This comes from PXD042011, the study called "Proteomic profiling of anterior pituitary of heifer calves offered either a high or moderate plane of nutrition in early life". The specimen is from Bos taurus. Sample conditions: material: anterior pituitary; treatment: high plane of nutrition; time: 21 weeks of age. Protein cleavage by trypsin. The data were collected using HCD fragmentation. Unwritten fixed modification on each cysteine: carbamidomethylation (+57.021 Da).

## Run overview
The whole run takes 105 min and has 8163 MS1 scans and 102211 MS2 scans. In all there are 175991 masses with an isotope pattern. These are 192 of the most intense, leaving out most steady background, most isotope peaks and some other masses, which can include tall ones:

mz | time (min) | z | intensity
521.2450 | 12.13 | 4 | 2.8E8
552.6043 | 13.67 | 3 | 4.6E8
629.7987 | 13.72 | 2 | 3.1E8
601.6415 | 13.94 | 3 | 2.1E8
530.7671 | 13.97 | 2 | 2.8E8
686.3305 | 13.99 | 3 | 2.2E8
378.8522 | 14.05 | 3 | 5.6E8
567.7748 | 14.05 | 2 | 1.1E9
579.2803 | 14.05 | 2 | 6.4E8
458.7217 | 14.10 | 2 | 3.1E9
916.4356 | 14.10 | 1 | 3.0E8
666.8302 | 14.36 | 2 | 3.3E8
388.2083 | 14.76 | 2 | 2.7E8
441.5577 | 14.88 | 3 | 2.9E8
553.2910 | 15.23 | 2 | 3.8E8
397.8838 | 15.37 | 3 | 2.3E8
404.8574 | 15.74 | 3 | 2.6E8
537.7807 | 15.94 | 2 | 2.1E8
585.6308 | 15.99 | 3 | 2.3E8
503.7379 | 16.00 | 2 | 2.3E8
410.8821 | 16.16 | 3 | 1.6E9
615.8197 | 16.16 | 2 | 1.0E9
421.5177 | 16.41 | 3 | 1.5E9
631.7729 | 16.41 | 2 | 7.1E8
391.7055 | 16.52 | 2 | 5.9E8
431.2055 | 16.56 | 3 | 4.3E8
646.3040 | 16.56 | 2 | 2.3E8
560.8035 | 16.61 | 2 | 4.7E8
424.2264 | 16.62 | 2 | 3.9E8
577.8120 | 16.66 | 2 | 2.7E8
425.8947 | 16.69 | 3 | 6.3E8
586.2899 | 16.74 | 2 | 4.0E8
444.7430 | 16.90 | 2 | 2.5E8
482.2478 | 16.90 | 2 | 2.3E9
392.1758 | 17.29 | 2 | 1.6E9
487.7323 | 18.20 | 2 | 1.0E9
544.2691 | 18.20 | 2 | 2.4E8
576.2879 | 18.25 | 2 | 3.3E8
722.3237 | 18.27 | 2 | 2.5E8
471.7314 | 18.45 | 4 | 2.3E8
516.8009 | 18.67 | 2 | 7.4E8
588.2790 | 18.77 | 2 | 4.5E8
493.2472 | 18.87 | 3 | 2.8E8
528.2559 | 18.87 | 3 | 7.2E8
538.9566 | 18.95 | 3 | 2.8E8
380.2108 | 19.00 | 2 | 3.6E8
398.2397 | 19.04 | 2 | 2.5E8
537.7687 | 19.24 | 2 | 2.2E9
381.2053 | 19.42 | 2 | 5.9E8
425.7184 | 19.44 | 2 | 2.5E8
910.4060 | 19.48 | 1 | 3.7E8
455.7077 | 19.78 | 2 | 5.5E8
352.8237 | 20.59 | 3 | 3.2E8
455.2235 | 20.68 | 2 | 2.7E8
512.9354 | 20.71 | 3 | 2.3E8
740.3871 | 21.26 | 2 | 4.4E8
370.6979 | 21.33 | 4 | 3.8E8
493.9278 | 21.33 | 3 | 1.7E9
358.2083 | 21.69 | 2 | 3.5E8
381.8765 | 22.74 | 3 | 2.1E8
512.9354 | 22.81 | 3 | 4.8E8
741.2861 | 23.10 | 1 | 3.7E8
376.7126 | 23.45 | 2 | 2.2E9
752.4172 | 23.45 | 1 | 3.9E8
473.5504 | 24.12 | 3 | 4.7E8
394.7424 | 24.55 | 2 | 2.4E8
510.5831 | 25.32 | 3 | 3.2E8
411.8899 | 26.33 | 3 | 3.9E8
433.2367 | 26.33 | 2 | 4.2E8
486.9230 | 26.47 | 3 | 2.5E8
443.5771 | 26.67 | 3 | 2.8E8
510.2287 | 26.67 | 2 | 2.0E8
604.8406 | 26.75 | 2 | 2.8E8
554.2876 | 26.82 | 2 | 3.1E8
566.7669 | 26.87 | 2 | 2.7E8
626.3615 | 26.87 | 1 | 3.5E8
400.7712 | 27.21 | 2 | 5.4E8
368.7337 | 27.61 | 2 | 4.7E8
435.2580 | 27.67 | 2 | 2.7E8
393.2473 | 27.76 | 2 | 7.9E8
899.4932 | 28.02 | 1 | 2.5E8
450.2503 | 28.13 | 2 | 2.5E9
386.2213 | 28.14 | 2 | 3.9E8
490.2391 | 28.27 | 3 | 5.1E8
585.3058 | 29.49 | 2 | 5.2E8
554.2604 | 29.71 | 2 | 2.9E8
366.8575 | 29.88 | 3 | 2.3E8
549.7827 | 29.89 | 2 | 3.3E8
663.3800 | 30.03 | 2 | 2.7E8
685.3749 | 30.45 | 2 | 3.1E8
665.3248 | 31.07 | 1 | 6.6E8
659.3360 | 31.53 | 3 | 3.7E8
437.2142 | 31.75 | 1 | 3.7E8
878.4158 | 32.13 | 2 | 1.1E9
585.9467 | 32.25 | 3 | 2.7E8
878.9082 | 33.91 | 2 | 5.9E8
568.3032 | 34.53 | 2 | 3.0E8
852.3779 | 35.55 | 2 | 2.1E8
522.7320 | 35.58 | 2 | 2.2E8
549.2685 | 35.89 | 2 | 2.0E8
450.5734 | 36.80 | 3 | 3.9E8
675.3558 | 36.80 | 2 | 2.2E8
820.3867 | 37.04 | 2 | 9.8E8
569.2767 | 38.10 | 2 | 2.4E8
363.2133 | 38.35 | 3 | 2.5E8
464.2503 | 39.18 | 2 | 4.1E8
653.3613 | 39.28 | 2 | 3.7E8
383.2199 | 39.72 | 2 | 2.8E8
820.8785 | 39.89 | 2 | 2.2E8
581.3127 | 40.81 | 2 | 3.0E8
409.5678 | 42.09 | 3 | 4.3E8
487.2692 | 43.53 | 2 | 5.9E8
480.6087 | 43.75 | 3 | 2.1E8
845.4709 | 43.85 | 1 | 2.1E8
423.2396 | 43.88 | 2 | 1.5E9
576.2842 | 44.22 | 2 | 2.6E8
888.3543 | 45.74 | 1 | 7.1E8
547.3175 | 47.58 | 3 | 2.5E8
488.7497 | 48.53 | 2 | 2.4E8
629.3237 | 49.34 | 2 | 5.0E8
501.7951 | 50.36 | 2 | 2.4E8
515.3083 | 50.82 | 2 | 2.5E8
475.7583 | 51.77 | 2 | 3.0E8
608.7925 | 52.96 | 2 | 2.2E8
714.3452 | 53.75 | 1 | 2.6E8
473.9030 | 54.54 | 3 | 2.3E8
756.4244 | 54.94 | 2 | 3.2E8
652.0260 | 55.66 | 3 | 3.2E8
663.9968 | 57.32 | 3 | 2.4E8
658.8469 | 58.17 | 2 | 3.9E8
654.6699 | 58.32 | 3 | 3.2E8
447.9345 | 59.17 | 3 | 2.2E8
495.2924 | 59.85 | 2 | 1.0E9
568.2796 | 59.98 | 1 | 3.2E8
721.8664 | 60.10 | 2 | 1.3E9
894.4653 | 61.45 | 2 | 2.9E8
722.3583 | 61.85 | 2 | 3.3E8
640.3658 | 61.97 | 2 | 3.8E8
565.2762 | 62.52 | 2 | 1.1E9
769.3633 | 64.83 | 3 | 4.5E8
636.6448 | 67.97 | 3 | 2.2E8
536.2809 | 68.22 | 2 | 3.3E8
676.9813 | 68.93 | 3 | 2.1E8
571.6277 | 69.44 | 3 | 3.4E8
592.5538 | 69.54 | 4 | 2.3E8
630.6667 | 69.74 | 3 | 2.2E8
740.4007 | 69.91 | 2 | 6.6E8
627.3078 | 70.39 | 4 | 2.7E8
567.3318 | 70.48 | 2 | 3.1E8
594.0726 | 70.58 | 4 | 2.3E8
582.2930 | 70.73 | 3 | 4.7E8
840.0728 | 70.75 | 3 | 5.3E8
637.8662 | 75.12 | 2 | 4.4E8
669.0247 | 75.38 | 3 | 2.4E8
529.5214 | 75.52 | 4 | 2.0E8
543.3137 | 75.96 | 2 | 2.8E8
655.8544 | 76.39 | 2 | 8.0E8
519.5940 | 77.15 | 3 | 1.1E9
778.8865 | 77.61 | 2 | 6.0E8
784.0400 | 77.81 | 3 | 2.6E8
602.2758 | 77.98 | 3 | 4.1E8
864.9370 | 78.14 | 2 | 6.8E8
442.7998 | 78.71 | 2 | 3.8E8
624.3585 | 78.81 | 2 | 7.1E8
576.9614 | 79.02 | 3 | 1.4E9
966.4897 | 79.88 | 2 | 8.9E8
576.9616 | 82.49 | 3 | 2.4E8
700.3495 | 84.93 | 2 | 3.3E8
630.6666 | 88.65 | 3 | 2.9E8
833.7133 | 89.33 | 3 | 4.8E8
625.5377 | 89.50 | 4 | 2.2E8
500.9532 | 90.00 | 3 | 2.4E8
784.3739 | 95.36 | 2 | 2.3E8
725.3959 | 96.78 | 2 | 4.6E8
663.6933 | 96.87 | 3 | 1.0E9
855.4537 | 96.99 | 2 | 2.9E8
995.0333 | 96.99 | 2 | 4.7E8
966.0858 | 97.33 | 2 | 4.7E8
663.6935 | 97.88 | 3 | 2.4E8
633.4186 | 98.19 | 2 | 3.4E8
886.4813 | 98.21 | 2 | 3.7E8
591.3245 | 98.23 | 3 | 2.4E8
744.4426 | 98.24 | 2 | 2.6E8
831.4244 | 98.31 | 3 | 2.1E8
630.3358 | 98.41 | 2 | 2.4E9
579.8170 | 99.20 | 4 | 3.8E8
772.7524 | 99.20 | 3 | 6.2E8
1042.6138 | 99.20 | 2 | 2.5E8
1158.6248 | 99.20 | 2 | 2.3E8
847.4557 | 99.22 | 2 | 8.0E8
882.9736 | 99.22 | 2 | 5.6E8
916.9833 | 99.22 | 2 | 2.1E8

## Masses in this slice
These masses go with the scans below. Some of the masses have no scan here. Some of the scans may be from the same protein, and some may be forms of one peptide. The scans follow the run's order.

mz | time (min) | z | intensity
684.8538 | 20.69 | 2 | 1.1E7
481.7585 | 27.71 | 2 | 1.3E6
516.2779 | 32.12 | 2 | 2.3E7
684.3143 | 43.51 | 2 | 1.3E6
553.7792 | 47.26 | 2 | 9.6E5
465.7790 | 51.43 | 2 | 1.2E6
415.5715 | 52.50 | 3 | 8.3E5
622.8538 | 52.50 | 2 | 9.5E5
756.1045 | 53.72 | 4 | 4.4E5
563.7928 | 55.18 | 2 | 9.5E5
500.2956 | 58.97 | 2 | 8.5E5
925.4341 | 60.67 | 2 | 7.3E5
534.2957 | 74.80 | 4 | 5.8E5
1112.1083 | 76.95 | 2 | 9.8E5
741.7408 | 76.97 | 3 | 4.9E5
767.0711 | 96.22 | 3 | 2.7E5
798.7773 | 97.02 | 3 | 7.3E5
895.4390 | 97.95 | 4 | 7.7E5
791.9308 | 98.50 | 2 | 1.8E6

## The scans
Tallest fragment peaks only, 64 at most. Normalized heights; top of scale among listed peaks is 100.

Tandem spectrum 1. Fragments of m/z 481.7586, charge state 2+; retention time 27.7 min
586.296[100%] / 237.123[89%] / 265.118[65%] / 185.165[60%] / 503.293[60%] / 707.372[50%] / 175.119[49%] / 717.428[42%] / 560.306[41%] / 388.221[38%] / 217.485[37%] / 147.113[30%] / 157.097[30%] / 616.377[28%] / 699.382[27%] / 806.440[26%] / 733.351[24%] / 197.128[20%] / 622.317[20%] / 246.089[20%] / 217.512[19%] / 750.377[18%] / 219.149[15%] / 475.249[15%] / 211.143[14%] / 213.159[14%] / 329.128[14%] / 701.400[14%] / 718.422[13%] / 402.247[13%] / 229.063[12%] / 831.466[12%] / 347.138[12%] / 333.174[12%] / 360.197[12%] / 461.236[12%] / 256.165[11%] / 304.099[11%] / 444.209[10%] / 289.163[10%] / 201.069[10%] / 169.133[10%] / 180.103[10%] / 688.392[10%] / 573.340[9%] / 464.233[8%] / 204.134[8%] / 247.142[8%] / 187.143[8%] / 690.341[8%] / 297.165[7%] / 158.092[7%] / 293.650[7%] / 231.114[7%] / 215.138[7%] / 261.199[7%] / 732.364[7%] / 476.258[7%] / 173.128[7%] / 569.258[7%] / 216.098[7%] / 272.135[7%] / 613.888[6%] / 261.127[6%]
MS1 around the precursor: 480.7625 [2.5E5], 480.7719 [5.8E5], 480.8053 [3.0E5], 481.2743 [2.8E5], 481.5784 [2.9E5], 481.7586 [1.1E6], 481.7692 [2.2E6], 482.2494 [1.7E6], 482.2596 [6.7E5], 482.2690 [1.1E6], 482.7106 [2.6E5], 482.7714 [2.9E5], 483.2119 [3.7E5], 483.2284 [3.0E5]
Annotation:
158.09	y1-NH3
175.12	y1
229.06	b2-NH3
246.09	b2
272.14	y2-NH3
289.16	y2
329.13	b3-H2O
347.14	b3
402.25	y3
503.29	y4
616.38	y5
717.43	y6
831.47	y7
Sequence: MNTLTLNR
How sure: near certain
Protein: Conserved oligomeric Golgi complex subunit 8 (COG8, Q2TBH9)
Probable second peptide in the scan: LVQFSPSGK [z=2] - y1 147.11, y2 204.13, b2 213.16, y4 388.22, y5 475.25, y6 622.32, y7 750.38

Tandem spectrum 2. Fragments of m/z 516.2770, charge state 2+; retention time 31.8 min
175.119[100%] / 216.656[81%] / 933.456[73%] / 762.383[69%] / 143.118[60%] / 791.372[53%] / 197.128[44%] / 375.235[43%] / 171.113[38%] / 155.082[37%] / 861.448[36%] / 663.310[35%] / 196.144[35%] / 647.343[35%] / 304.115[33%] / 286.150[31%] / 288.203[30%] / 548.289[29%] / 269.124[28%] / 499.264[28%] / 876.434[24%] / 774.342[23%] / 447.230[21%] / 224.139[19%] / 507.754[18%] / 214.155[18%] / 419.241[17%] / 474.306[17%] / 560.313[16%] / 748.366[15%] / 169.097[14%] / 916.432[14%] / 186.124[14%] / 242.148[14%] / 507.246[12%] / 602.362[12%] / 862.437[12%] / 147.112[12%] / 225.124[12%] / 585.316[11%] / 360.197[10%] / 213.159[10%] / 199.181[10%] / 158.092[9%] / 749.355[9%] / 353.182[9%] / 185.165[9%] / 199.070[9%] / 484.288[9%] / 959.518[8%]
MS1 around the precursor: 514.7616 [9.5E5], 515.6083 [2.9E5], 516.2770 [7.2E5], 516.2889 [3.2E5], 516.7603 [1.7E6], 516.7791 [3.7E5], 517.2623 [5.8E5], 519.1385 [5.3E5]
Annotation:
143.12	a2
158.09	y1-NH3
171.11	b2
175.12	y1
286.15	y2-NH3
360.20	y3
447.23	y4
560.31	y5
585.32	b6
647.34	y6
762.38	y7
861.45	y8
Sequence: GIVDSISGQR
How sure: near certain
Protein: Desmoplakin (DSP, E1BKT9)
Probable second peptide in the scan: QLQDEMLR [z=2] - b2 242.15, y2 288.20, y3 419.24, y4 548.29, y5 663.31, y6 791.37

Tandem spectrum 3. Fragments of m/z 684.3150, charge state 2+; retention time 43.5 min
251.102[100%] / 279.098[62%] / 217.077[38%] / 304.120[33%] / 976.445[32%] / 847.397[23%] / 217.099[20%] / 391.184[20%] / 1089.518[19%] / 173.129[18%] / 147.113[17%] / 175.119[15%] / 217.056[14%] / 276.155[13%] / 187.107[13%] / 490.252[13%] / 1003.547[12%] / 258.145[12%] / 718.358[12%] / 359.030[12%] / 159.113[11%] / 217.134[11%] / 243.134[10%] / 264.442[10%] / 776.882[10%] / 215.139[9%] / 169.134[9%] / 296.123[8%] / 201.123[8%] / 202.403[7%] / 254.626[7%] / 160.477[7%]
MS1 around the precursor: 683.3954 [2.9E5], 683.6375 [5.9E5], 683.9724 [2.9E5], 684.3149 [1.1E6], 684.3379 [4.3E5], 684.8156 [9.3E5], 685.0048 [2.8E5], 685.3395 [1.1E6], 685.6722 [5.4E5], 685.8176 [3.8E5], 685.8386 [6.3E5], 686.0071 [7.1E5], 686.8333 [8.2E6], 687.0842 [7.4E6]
Annotation:
147.11	y1
215.14	int IE-CO
243.13	int IE
251.10	a2
258.15	y2-H2O
276.16	y2
279.10	b2
391.18	y3
490.25	y4
718.36	y6
847.40	y7
976.45	y8
1089.52	y9
Sequence: DYIEEEVVDEK
How sure: near certain
Protein: Rab3 GTPase-activating protein catalytic subunit (RAB3GAP1, A0A3Q1MFP2)

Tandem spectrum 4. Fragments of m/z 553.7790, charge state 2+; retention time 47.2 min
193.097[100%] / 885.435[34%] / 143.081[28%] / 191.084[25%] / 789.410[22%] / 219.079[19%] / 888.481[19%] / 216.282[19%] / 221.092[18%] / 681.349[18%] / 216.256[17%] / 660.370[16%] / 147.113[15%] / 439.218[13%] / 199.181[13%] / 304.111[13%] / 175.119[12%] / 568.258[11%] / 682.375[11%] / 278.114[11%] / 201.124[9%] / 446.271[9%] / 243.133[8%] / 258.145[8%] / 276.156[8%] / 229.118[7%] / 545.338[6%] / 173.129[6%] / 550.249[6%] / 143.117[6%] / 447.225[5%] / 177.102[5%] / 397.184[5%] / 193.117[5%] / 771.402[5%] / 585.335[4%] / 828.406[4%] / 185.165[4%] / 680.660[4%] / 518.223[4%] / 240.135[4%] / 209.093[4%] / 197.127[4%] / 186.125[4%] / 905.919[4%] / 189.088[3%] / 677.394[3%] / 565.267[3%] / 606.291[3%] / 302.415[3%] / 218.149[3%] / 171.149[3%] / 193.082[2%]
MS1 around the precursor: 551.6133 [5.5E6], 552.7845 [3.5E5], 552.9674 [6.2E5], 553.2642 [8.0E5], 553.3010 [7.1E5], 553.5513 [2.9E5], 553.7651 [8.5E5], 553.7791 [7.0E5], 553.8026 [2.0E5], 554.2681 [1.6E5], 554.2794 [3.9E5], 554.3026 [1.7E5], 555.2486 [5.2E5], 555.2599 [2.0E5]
Annotation:
175.12	y1
191.08	a2
219.08	b2
240.14	int VTG-H2O
258.15	int VTG
446.27	y4
545.34	y5
660.37	y6
771.40	y7-H2O
789.41	y7
888.48	y8
Sequence: SMVEDVTGLR
How sure: near certain
Protein: Desmoplakin (DSP, E1BKT9)
Probable second peptide in the scan: GYGFIEYEK [z=2] - y1 147.11, b2 221.09, y2 276.16, b3 278.11, y3 439.22, y4 568.26, y5 681.35, y7 885.44

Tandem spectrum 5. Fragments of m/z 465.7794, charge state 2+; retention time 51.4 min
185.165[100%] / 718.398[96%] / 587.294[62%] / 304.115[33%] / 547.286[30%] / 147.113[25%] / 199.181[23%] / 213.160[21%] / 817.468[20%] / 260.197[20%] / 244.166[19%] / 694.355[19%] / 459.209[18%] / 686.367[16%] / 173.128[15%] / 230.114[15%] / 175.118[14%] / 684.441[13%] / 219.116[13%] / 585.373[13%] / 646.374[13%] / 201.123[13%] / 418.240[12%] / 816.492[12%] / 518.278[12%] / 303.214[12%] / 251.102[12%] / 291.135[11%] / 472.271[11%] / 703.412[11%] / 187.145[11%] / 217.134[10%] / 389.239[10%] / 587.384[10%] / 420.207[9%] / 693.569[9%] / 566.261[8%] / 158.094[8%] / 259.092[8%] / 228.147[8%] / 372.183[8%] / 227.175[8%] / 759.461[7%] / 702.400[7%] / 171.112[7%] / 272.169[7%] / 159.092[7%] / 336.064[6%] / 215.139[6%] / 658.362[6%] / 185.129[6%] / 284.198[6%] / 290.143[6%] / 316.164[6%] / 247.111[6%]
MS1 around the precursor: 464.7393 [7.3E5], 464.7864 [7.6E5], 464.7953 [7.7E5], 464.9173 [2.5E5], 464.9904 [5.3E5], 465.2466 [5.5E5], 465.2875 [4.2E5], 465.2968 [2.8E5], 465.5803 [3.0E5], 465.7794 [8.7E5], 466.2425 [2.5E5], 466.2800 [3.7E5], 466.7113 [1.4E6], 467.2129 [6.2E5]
Annotation:
147.11	y1
185.17	a2
213.16	b2
260.20	y2
389.24	y3
459.21	int SLEE
518.28	y4
718.40	y6
817.47	y7
Sequence: LVSLEELK
How sure: very likely
Protein: Desmoplakin (DSP, E1BKT9)

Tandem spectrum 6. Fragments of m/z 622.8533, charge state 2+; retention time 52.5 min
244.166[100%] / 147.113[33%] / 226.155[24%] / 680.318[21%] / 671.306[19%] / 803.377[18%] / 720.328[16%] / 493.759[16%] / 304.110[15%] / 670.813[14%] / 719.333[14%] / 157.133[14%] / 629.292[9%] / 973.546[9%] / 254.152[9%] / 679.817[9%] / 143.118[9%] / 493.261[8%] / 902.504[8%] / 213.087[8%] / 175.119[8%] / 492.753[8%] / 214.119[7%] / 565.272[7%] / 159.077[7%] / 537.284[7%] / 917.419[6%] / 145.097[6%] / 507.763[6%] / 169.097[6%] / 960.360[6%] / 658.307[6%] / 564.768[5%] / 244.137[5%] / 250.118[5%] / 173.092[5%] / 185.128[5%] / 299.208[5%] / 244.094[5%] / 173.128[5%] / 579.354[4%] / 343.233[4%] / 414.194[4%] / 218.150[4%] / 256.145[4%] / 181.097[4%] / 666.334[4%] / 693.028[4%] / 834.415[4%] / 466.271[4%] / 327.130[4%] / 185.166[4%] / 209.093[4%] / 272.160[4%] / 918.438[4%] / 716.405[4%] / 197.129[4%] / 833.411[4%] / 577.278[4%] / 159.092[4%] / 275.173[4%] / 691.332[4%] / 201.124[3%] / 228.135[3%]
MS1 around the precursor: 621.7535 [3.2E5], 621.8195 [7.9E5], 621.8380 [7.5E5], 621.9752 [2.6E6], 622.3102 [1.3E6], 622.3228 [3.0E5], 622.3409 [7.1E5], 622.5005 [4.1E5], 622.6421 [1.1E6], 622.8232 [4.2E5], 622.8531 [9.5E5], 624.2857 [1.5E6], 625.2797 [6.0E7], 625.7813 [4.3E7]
Annotation:
147.11	y1
159.08	b2
201.12	y2-NH3
218.15	y2
244.17	a3
254.15	b3-H2O
272.16	b3
466.27	y4
579.35	y5
716.41	y6
902.50	y8
973.55	y9
Sequence: ASLASVHLFTAK
How sure: near certain
Protein: Vacuolar protein sorting-associated protein 51 homolog (VPS51, A6QQ47)

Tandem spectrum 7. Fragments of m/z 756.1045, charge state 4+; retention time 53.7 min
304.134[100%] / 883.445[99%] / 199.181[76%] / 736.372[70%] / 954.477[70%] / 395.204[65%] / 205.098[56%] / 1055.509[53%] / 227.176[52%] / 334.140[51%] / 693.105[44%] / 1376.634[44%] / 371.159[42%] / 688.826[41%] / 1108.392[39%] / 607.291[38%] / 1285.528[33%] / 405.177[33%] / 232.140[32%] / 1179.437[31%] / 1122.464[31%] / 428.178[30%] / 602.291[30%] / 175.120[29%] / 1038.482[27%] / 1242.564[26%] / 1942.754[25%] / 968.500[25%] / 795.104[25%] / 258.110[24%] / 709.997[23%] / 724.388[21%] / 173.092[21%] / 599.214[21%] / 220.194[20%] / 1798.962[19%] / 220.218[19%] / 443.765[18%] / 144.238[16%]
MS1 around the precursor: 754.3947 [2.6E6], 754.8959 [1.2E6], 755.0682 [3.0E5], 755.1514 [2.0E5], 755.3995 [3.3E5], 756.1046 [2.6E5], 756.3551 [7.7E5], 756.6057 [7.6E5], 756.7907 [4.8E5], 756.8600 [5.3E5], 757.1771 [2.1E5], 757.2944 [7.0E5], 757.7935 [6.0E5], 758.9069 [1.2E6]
Annotation:
175.12	y1
232.14	y2
395.20	y3
428.18	int PSADG
607.29	b11 2+
688.83	b12 2+
724.39	b6
736.37	y6
883.45	y7
954.48	y8
1038.48	y9-NH3
1055.51	y9
1376.63	b12
Sequence: RLSTEHSSVSEYPSADGYTAFNNIYGR
How sure: very likely
Protein: Epidermal growth factor receptor kinase substrate 8 (EPS8, A0A3Q1M2P8)

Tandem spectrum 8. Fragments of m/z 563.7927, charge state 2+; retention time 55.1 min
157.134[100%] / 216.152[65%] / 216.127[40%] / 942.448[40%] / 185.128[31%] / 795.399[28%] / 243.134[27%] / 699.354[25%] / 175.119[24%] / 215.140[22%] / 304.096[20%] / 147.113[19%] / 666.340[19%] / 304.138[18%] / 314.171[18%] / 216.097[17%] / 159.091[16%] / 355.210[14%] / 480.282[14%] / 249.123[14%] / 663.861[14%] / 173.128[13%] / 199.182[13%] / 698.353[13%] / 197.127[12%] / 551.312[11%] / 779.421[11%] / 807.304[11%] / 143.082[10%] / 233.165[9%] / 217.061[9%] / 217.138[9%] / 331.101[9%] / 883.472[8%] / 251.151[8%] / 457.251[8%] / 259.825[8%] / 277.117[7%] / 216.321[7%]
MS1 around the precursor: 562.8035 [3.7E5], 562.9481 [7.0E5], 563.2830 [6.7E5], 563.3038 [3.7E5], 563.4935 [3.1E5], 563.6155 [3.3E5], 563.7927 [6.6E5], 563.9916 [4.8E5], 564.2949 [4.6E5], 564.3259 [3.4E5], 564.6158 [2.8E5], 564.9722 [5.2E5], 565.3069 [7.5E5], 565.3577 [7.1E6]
Annotation:
147.11	y1
157.13	a2
185.13	b2
480.28	y4
551.31	y5
666.34	y6
795.40	y7
942.45	y8
Sequence: AIFEDAGYLK
How sure: near certain
Protein: N-acetylglucosamine-1-phosphotransferase subunit gamma (GNPTG, Q58CS8)

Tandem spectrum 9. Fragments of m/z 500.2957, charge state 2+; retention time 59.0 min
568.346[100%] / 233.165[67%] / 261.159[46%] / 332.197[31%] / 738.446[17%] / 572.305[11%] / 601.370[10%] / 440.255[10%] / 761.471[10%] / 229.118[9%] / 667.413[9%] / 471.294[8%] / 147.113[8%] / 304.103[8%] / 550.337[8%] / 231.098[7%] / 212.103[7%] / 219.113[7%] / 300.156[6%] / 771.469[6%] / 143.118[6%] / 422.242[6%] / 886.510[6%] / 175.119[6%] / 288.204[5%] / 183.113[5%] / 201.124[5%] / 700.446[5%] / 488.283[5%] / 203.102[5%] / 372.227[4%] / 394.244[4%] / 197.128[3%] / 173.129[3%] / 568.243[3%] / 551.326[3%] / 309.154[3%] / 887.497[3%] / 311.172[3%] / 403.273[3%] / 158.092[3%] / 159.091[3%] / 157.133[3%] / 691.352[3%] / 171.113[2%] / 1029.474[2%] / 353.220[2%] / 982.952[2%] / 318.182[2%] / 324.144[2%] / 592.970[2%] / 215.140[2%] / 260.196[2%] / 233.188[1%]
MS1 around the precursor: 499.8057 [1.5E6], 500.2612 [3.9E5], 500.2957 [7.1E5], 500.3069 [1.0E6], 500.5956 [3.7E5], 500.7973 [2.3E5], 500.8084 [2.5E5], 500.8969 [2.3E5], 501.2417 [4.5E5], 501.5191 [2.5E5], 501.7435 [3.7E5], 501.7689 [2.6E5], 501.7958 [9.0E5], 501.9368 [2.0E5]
Annotation:
158.09	y1-NH3
175.12	y1
201.12	a2
229.12	b2
288.20	y2
300.16	b3
488.28	y4
601.37	y5
700.45	y6
771.47	y7
886.51	y8
Sequence: LDAVLAELR
How sure: very likely
Protein: Hexosyltransferase (B3GALT6, F1MVH6)
Probable second peptide in the scan: LFAVPPNLK [z=2] - y1 147.11, y2 260.20, b2 261.16, b3 332.20, y4 471.29, y5 568.35, y6 667.41

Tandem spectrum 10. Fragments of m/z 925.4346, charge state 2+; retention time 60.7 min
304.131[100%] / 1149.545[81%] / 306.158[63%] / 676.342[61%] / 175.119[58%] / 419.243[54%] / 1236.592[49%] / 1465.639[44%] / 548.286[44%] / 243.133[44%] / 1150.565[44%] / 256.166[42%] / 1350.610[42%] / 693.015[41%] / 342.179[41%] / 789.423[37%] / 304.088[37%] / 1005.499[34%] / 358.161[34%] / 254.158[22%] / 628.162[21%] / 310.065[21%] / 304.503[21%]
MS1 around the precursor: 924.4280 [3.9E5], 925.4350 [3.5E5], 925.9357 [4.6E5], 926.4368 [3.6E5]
Annotation:
175.12	y1
243.13	int LE
256.17	b3
306.16	y2
358.16	int LED
419.24	y3
548.29	y4
676.34	y5
789.42	y6
1005.50	y8
1149.55	y10
1236.59	y11
1350.61	y12
1465.64	y13
Sequence: AALEDNSGSSELQEIMR
How sure: near certain
Protein: Epidermal growth factor receptor kinase substrate 8 (EPS8, A0A3Q1M2P8)

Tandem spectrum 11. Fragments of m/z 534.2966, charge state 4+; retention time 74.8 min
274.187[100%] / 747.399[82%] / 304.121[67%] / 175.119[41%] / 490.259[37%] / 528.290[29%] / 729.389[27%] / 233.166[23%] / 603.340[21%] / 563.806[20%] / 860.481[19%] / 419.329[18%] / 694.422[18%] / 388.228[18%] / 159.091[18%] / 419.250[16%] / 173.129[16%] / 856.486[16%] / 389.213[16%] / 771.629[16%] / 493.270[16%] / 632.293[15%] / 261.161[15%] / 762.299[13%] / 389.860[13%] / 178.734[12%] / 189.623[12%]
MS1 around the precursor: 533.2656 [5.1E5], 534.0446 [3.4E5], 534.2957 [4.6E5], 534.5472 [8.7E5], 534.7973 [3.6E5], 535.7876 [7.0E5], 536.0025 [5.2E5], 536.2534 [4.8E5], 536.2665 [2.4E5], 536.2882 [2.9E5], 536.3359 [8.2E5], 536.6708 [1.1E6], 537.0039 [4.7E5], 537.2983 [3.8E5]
Annotation:
175.12	y1
233.17	int FL-CO
261.16	int FL
274.19	y2
389.21	y3
490.26	y4
528.29	b10 2+
563.81	b11 2+
603.34	y5
729.39	y7-H2O
747.40	y7
856.49	b8
860.48	y8
Sequence: LGHHLQGLQAAFLGSLTDVR as its M+1 isotope
How sure: near certain
Protein: Vacuolar protein sorting-associated protein 51 homolog (VPS51, A6QQ47)

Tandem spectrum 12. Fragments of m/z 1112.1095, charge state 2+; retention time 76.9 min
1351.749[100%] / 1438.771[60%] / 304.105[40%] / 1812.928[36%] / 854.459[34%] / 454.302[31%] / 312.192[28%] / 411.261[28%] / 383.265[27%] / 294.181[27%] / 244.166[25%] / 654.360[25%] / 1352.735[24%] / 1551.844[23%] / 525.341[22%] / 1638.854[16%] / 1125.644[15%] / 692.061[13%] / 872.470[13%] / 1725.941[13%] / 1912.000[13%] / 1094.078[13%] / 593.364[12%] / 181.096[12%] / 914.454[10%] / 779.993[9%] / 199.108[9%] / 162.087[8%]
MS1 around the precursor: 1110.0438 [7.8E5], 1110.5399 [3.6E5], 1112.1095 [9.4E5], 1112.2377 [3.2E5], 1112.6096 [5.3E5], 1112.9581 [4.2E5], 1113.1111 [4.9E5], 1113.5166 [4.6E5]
Annotation:
181.10	b2-H2O
199.11	b2
244.17	y2
294.18	b3-H2O
312.19	b3
383.27	a4
411.26	b4
454.30	y4
525.34	y5
854.46	b9-H2O
872.47	b9
1125.64	y11
1351.75	y13
1438.77	y14
1551.84	y15
1725.94	y17
1812.93	y18
1912.00	y19
Sequence: PTLVSSSLSPEGTLTVEAPLPK
How sure: near certain
Protein: Heat shock protein beta-1 (HSPB1, Q3T149)

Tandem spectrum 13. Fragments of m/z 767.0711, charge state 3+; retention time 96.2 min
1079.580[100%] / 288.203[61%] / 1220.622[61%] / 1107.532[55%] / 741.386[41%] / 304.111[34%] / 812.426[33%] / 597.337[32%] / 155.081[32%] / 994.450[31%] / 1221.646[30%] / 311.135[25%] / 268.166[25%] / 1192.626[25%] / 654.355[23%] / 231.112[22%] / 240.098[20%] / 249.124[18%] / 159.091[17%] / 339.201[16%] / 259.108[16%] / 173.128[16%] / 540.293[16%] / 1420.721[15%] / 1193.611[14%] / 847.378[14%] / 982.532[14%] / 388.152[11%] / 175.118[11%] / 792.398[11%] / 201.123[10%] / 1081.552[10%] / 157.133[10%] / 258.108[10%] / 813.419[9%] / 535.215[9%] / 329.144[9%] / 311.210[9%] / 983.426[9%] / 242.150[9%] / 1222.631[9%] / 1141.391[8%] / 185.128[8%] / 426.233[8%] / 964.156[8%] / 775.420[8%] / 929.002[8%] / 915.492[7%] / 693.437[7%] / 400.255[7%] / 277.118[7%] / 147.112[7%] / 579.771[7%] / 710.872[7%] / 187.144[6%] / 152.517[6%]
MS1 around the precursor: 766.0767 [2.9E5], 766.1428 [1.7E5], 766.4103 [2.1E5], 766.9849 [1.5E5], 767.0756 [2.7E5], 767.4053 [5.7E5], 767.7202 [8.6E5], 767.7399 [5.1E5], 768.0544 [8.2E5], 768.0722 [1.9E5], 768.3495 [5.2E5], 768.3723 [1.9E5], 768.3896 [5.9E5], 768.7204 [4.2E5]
Annotation:
155.08	int PG
157.13	int LA-CO
159.09	imm(W)
175.12	y1
185.13	int LA
242.15	int GLA
268.17	int IPG
288.20	y2
339.20	int PGLA
426.23	int PGLAS
540.29	y11 2+
597.34	y5
654.36	y6
741.39	y7
775.42	y15-NH3 2+
812.43	y8
847.38	b6
982.53	y10
994.45	b7
1079.58	y11
1107.53	b8
1192.63	a9
1220.62	b9
Sequence: FRWENNFLIPGLASGPPDLR
How sure: near certain
Protein: Rab3 GTPase-activating protein catalytic subunit (RAB3GAP1, A0A3Q1MFP2)

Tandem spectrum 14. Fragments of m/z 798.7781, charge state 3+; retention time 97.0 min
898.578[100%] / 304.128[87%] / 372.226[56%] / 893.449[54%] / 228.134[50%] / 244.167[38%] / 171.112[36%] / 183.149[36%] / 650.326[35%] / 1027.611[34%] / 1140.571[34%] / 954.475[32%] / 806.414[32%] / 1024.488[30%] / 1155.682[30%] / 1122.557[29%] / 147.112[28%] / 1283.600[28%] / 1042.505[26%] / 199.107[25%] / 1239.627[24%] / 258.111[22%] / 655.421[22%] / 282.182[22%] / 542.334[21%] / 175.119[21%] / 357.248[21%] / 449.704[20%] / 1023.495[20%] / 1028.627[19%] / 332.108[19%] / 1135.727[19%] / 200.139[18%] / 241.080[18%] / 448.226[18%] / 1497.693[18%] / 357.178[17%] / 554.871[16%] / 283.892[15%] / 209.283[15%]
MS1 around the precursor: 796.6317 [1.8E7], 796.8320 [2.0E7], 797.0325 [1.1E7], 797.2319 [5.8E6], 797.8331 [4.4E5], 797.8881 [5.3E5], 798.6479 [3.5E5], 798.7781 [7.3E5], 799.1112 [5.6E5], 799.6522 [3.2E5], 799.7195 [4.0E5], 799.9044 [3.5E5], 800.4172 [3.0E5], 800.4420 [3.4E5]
Annotation:
147.11	y1
244.17	y2
282.18	int PLA
357.18	int VQE
357.25	y3
448.23	b4
542.33	int PLAFI
898.58	y8
954.48	b9
1023.50	b10-H2O
1024.49	b10-NH3
1027.61	y9
1122.56	b11-H2O
1140.57	b11
1155.68	y10
1239.63	b12
Sequence: YGNLGHVNVSVVQEPLAFILPK
How sure: very likely
Protein: Conserved oligomeric Golgi complex subunit 8 (COG8, Q2TBH9)

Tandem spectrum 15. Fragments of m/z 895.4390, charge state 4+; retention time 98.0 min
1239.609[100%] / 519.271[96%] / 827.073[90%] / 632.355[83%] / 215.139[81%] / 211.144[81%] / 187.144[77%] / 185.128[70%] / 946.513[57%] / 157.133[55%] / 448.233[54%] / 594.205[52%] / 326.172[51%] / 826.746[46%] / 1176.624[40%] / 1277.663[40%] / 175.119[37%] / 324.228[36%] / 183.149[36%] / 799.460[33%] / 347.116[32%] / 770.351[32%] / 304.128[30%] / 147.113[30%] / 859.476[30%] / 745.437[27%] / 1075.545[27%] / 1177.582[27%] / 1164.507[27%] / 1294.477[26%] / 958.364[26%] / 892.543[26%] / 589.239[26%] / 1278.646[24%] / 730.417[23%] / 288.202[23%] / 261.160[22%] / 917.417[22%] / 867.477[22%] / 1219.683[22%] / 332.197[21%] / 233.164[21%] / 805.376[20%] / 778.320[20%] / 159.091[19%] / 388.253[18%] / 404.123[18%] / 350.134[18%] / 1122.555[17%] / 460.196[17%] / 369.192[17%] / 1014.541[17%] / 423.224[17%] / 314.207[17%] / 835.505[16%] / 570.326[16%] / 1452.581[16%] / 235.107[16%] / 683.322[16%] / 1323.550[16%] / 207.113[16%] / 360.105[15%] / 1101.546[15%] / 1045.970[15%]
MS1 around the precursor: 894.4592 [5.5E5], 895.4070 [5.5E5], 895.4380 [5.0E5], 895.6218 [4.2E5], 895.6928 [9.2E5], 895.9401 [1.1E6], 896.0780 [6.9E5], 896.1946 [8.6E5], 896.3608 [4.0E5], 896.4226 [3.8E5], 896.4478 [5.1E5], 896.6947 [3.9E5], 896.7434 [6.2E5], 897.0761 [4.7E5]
Annotation:
147.11	y1
157.13	a2
159.09	imm(W)
185.13	b2
324.23	int PLL
326.17	int DPL
332.20	b3
350.13	int FSD
360.11	int DED
388.25	y3
730.42	y6
778.32	b7
826.75	y22 3+
827.07	y22 3+ M+1
867.48	y7
1014.54	y8
1101.55	b10
1239.61	y22 2+
1277.66	b12-H2O
Sequence: AIFSDEDPLLPPAMGEHMVNESAIFHGWVLQK
How sure: very likely
Protein: Conserved oligomeric Golgi complex subunit 8 (COG8, Q2TBH9)

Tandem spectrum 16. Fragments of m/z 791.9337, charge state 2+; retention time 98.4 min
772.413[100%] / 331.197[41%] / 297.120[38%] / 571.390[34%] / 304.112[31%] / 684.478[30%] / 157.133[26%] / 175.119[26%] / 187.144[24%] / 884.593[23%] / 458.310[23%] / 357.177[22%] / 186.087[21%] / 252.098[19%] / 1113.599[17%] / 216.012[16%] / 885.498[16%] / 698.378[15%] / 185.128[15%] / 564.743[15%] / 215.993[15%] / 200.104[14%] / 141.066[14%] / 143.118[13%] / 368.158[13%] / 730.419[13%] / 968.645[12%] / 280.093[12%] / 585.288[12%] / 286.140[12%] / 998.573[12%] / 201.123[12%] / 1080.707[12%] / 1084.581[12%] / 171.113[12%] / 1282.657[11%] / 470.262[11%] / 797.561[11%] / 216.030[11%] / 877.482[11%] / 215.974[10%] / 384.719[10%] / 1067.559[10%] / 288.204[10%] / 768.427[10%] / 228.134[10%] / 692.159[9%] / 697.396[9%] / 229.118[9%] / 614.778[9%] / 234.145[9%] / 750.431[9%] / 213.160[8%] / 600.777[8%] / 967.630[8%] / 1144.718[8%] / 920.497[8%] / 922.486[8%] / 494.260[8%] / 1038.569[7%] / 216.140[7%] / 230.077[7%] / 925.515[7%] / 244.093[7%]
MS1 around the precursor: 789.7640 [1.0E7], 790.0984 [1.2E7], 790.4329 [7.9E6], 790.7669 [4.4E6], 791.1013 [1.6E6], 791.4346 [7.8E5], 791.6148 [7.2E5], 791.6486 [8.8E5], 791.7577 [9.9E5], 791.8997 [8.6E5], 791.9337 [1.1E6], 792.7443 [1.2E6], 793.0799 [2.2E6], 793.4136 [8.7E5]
Annotation:
157.13	a2
175.12	y1
185.13	b2
286.14	int IDG
357.18	b4
470.26	b5
585.29	b6
698.38	b7
772.41	y7
885.50	y8
998.57	y9
1113.60	y10
Sequence: AIDGLDLLPAMLQGR
How sure: near certain
Protein: N-acetylgalactosamine-6-sulfatase (GALNS, A0AAA9U1E9)

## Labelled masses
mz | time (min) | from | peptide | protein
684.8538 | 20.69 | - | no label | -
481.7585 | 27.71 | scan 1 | MNTLTLNR | COG8
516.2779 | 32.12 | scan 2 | GIVDSISGQR | DSP
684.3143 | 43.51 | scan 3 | DYIEEEVVDEK | RAB3GAP1
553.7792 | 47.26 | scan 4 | SMVEDVTGLR | DSP
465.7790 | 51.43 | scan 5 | LVSLEELK | DSP
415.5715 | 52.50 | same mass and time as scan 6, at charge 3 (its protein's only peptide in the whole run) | ASLASVHLFTAK | VPS51 (rests on one peptide)
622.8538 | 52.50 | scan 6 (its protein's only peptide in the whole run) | ASLASVHLFTAK | VPS51 (rests on one peptide)
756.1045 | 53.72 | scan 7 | RLSTEHSSVSEYPSADGYTAFNNIYGR | EPS8
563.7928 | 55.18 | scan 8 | AIFEDAGYLK | GNPTG
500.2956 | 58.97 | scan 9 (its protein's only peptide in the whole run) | LDAVLAELR | B3GALT6 (rests on one peptide)
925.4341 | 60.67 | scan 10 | AALEDNSGSSELQEIMR | EPS8
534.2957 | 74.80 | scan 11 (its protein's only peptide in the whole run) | LGHHLQGLQAAFLGSLTDVR as its M+1 isotope | VPS51 (rests on one peptide)
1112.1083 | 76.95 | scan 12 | PTLVSSSLSPEGTLTVEAPLPK | HSPB1
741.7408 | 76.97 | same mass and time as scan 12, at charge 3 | PTLVSSSLSPEGTLTVEAPLPK | HSPB1
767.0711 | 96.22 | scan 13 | FRWENNFLIPGLASGPPDLR | RAB3GAP1
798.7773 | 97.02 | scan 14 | YGNLGHVNVSVVQEPLAFILPK | COG8
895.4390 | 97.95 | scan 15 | AIFSDEDPLLPPAMGEHMVNESAIFHGWVLQK | COG8
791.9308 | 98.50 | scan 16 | AIDGLDLLPAMLQGR | GALNS

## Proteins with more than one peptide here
- Scans 1, 14 and 15: 3 peptides of Conserved oligomeric Golgi complex subunit 8 (COG8, Q2TBH9). These scans cover residues 147-154, 297-328 and 543-564 of its 626 residues.
- Scans 2, 4 and 5: 3 peptides of Desmoplakin (DSP, E1BKT9). These scans cover residues 1086-1093, 2658-2667 and 2810-2819 of its 2889 residues.
- Scans 3 and 13: 2 peptides of Rab3 GTPase-activating protein catalytic subunit (RAB3GAP1, A0A3Q1MFP2). These scans cover residues 490-509 and 707-717 of its 989 residues.
- Scans 6 and 11: 2 peptides of Vacuolar protein sorting-associated protein 51 homolog (VPS51, A6QQ47). These scans cover residues 406-425 and 458-469 of its 781 residues.
- Scans 7 and 10: 2 peptides of Epidermal growth factor receptor kinase substrate 8 (EPS8, A0A3Q1M2P8). These scans cover residues 516-542 and 821-837 of its 862 residues.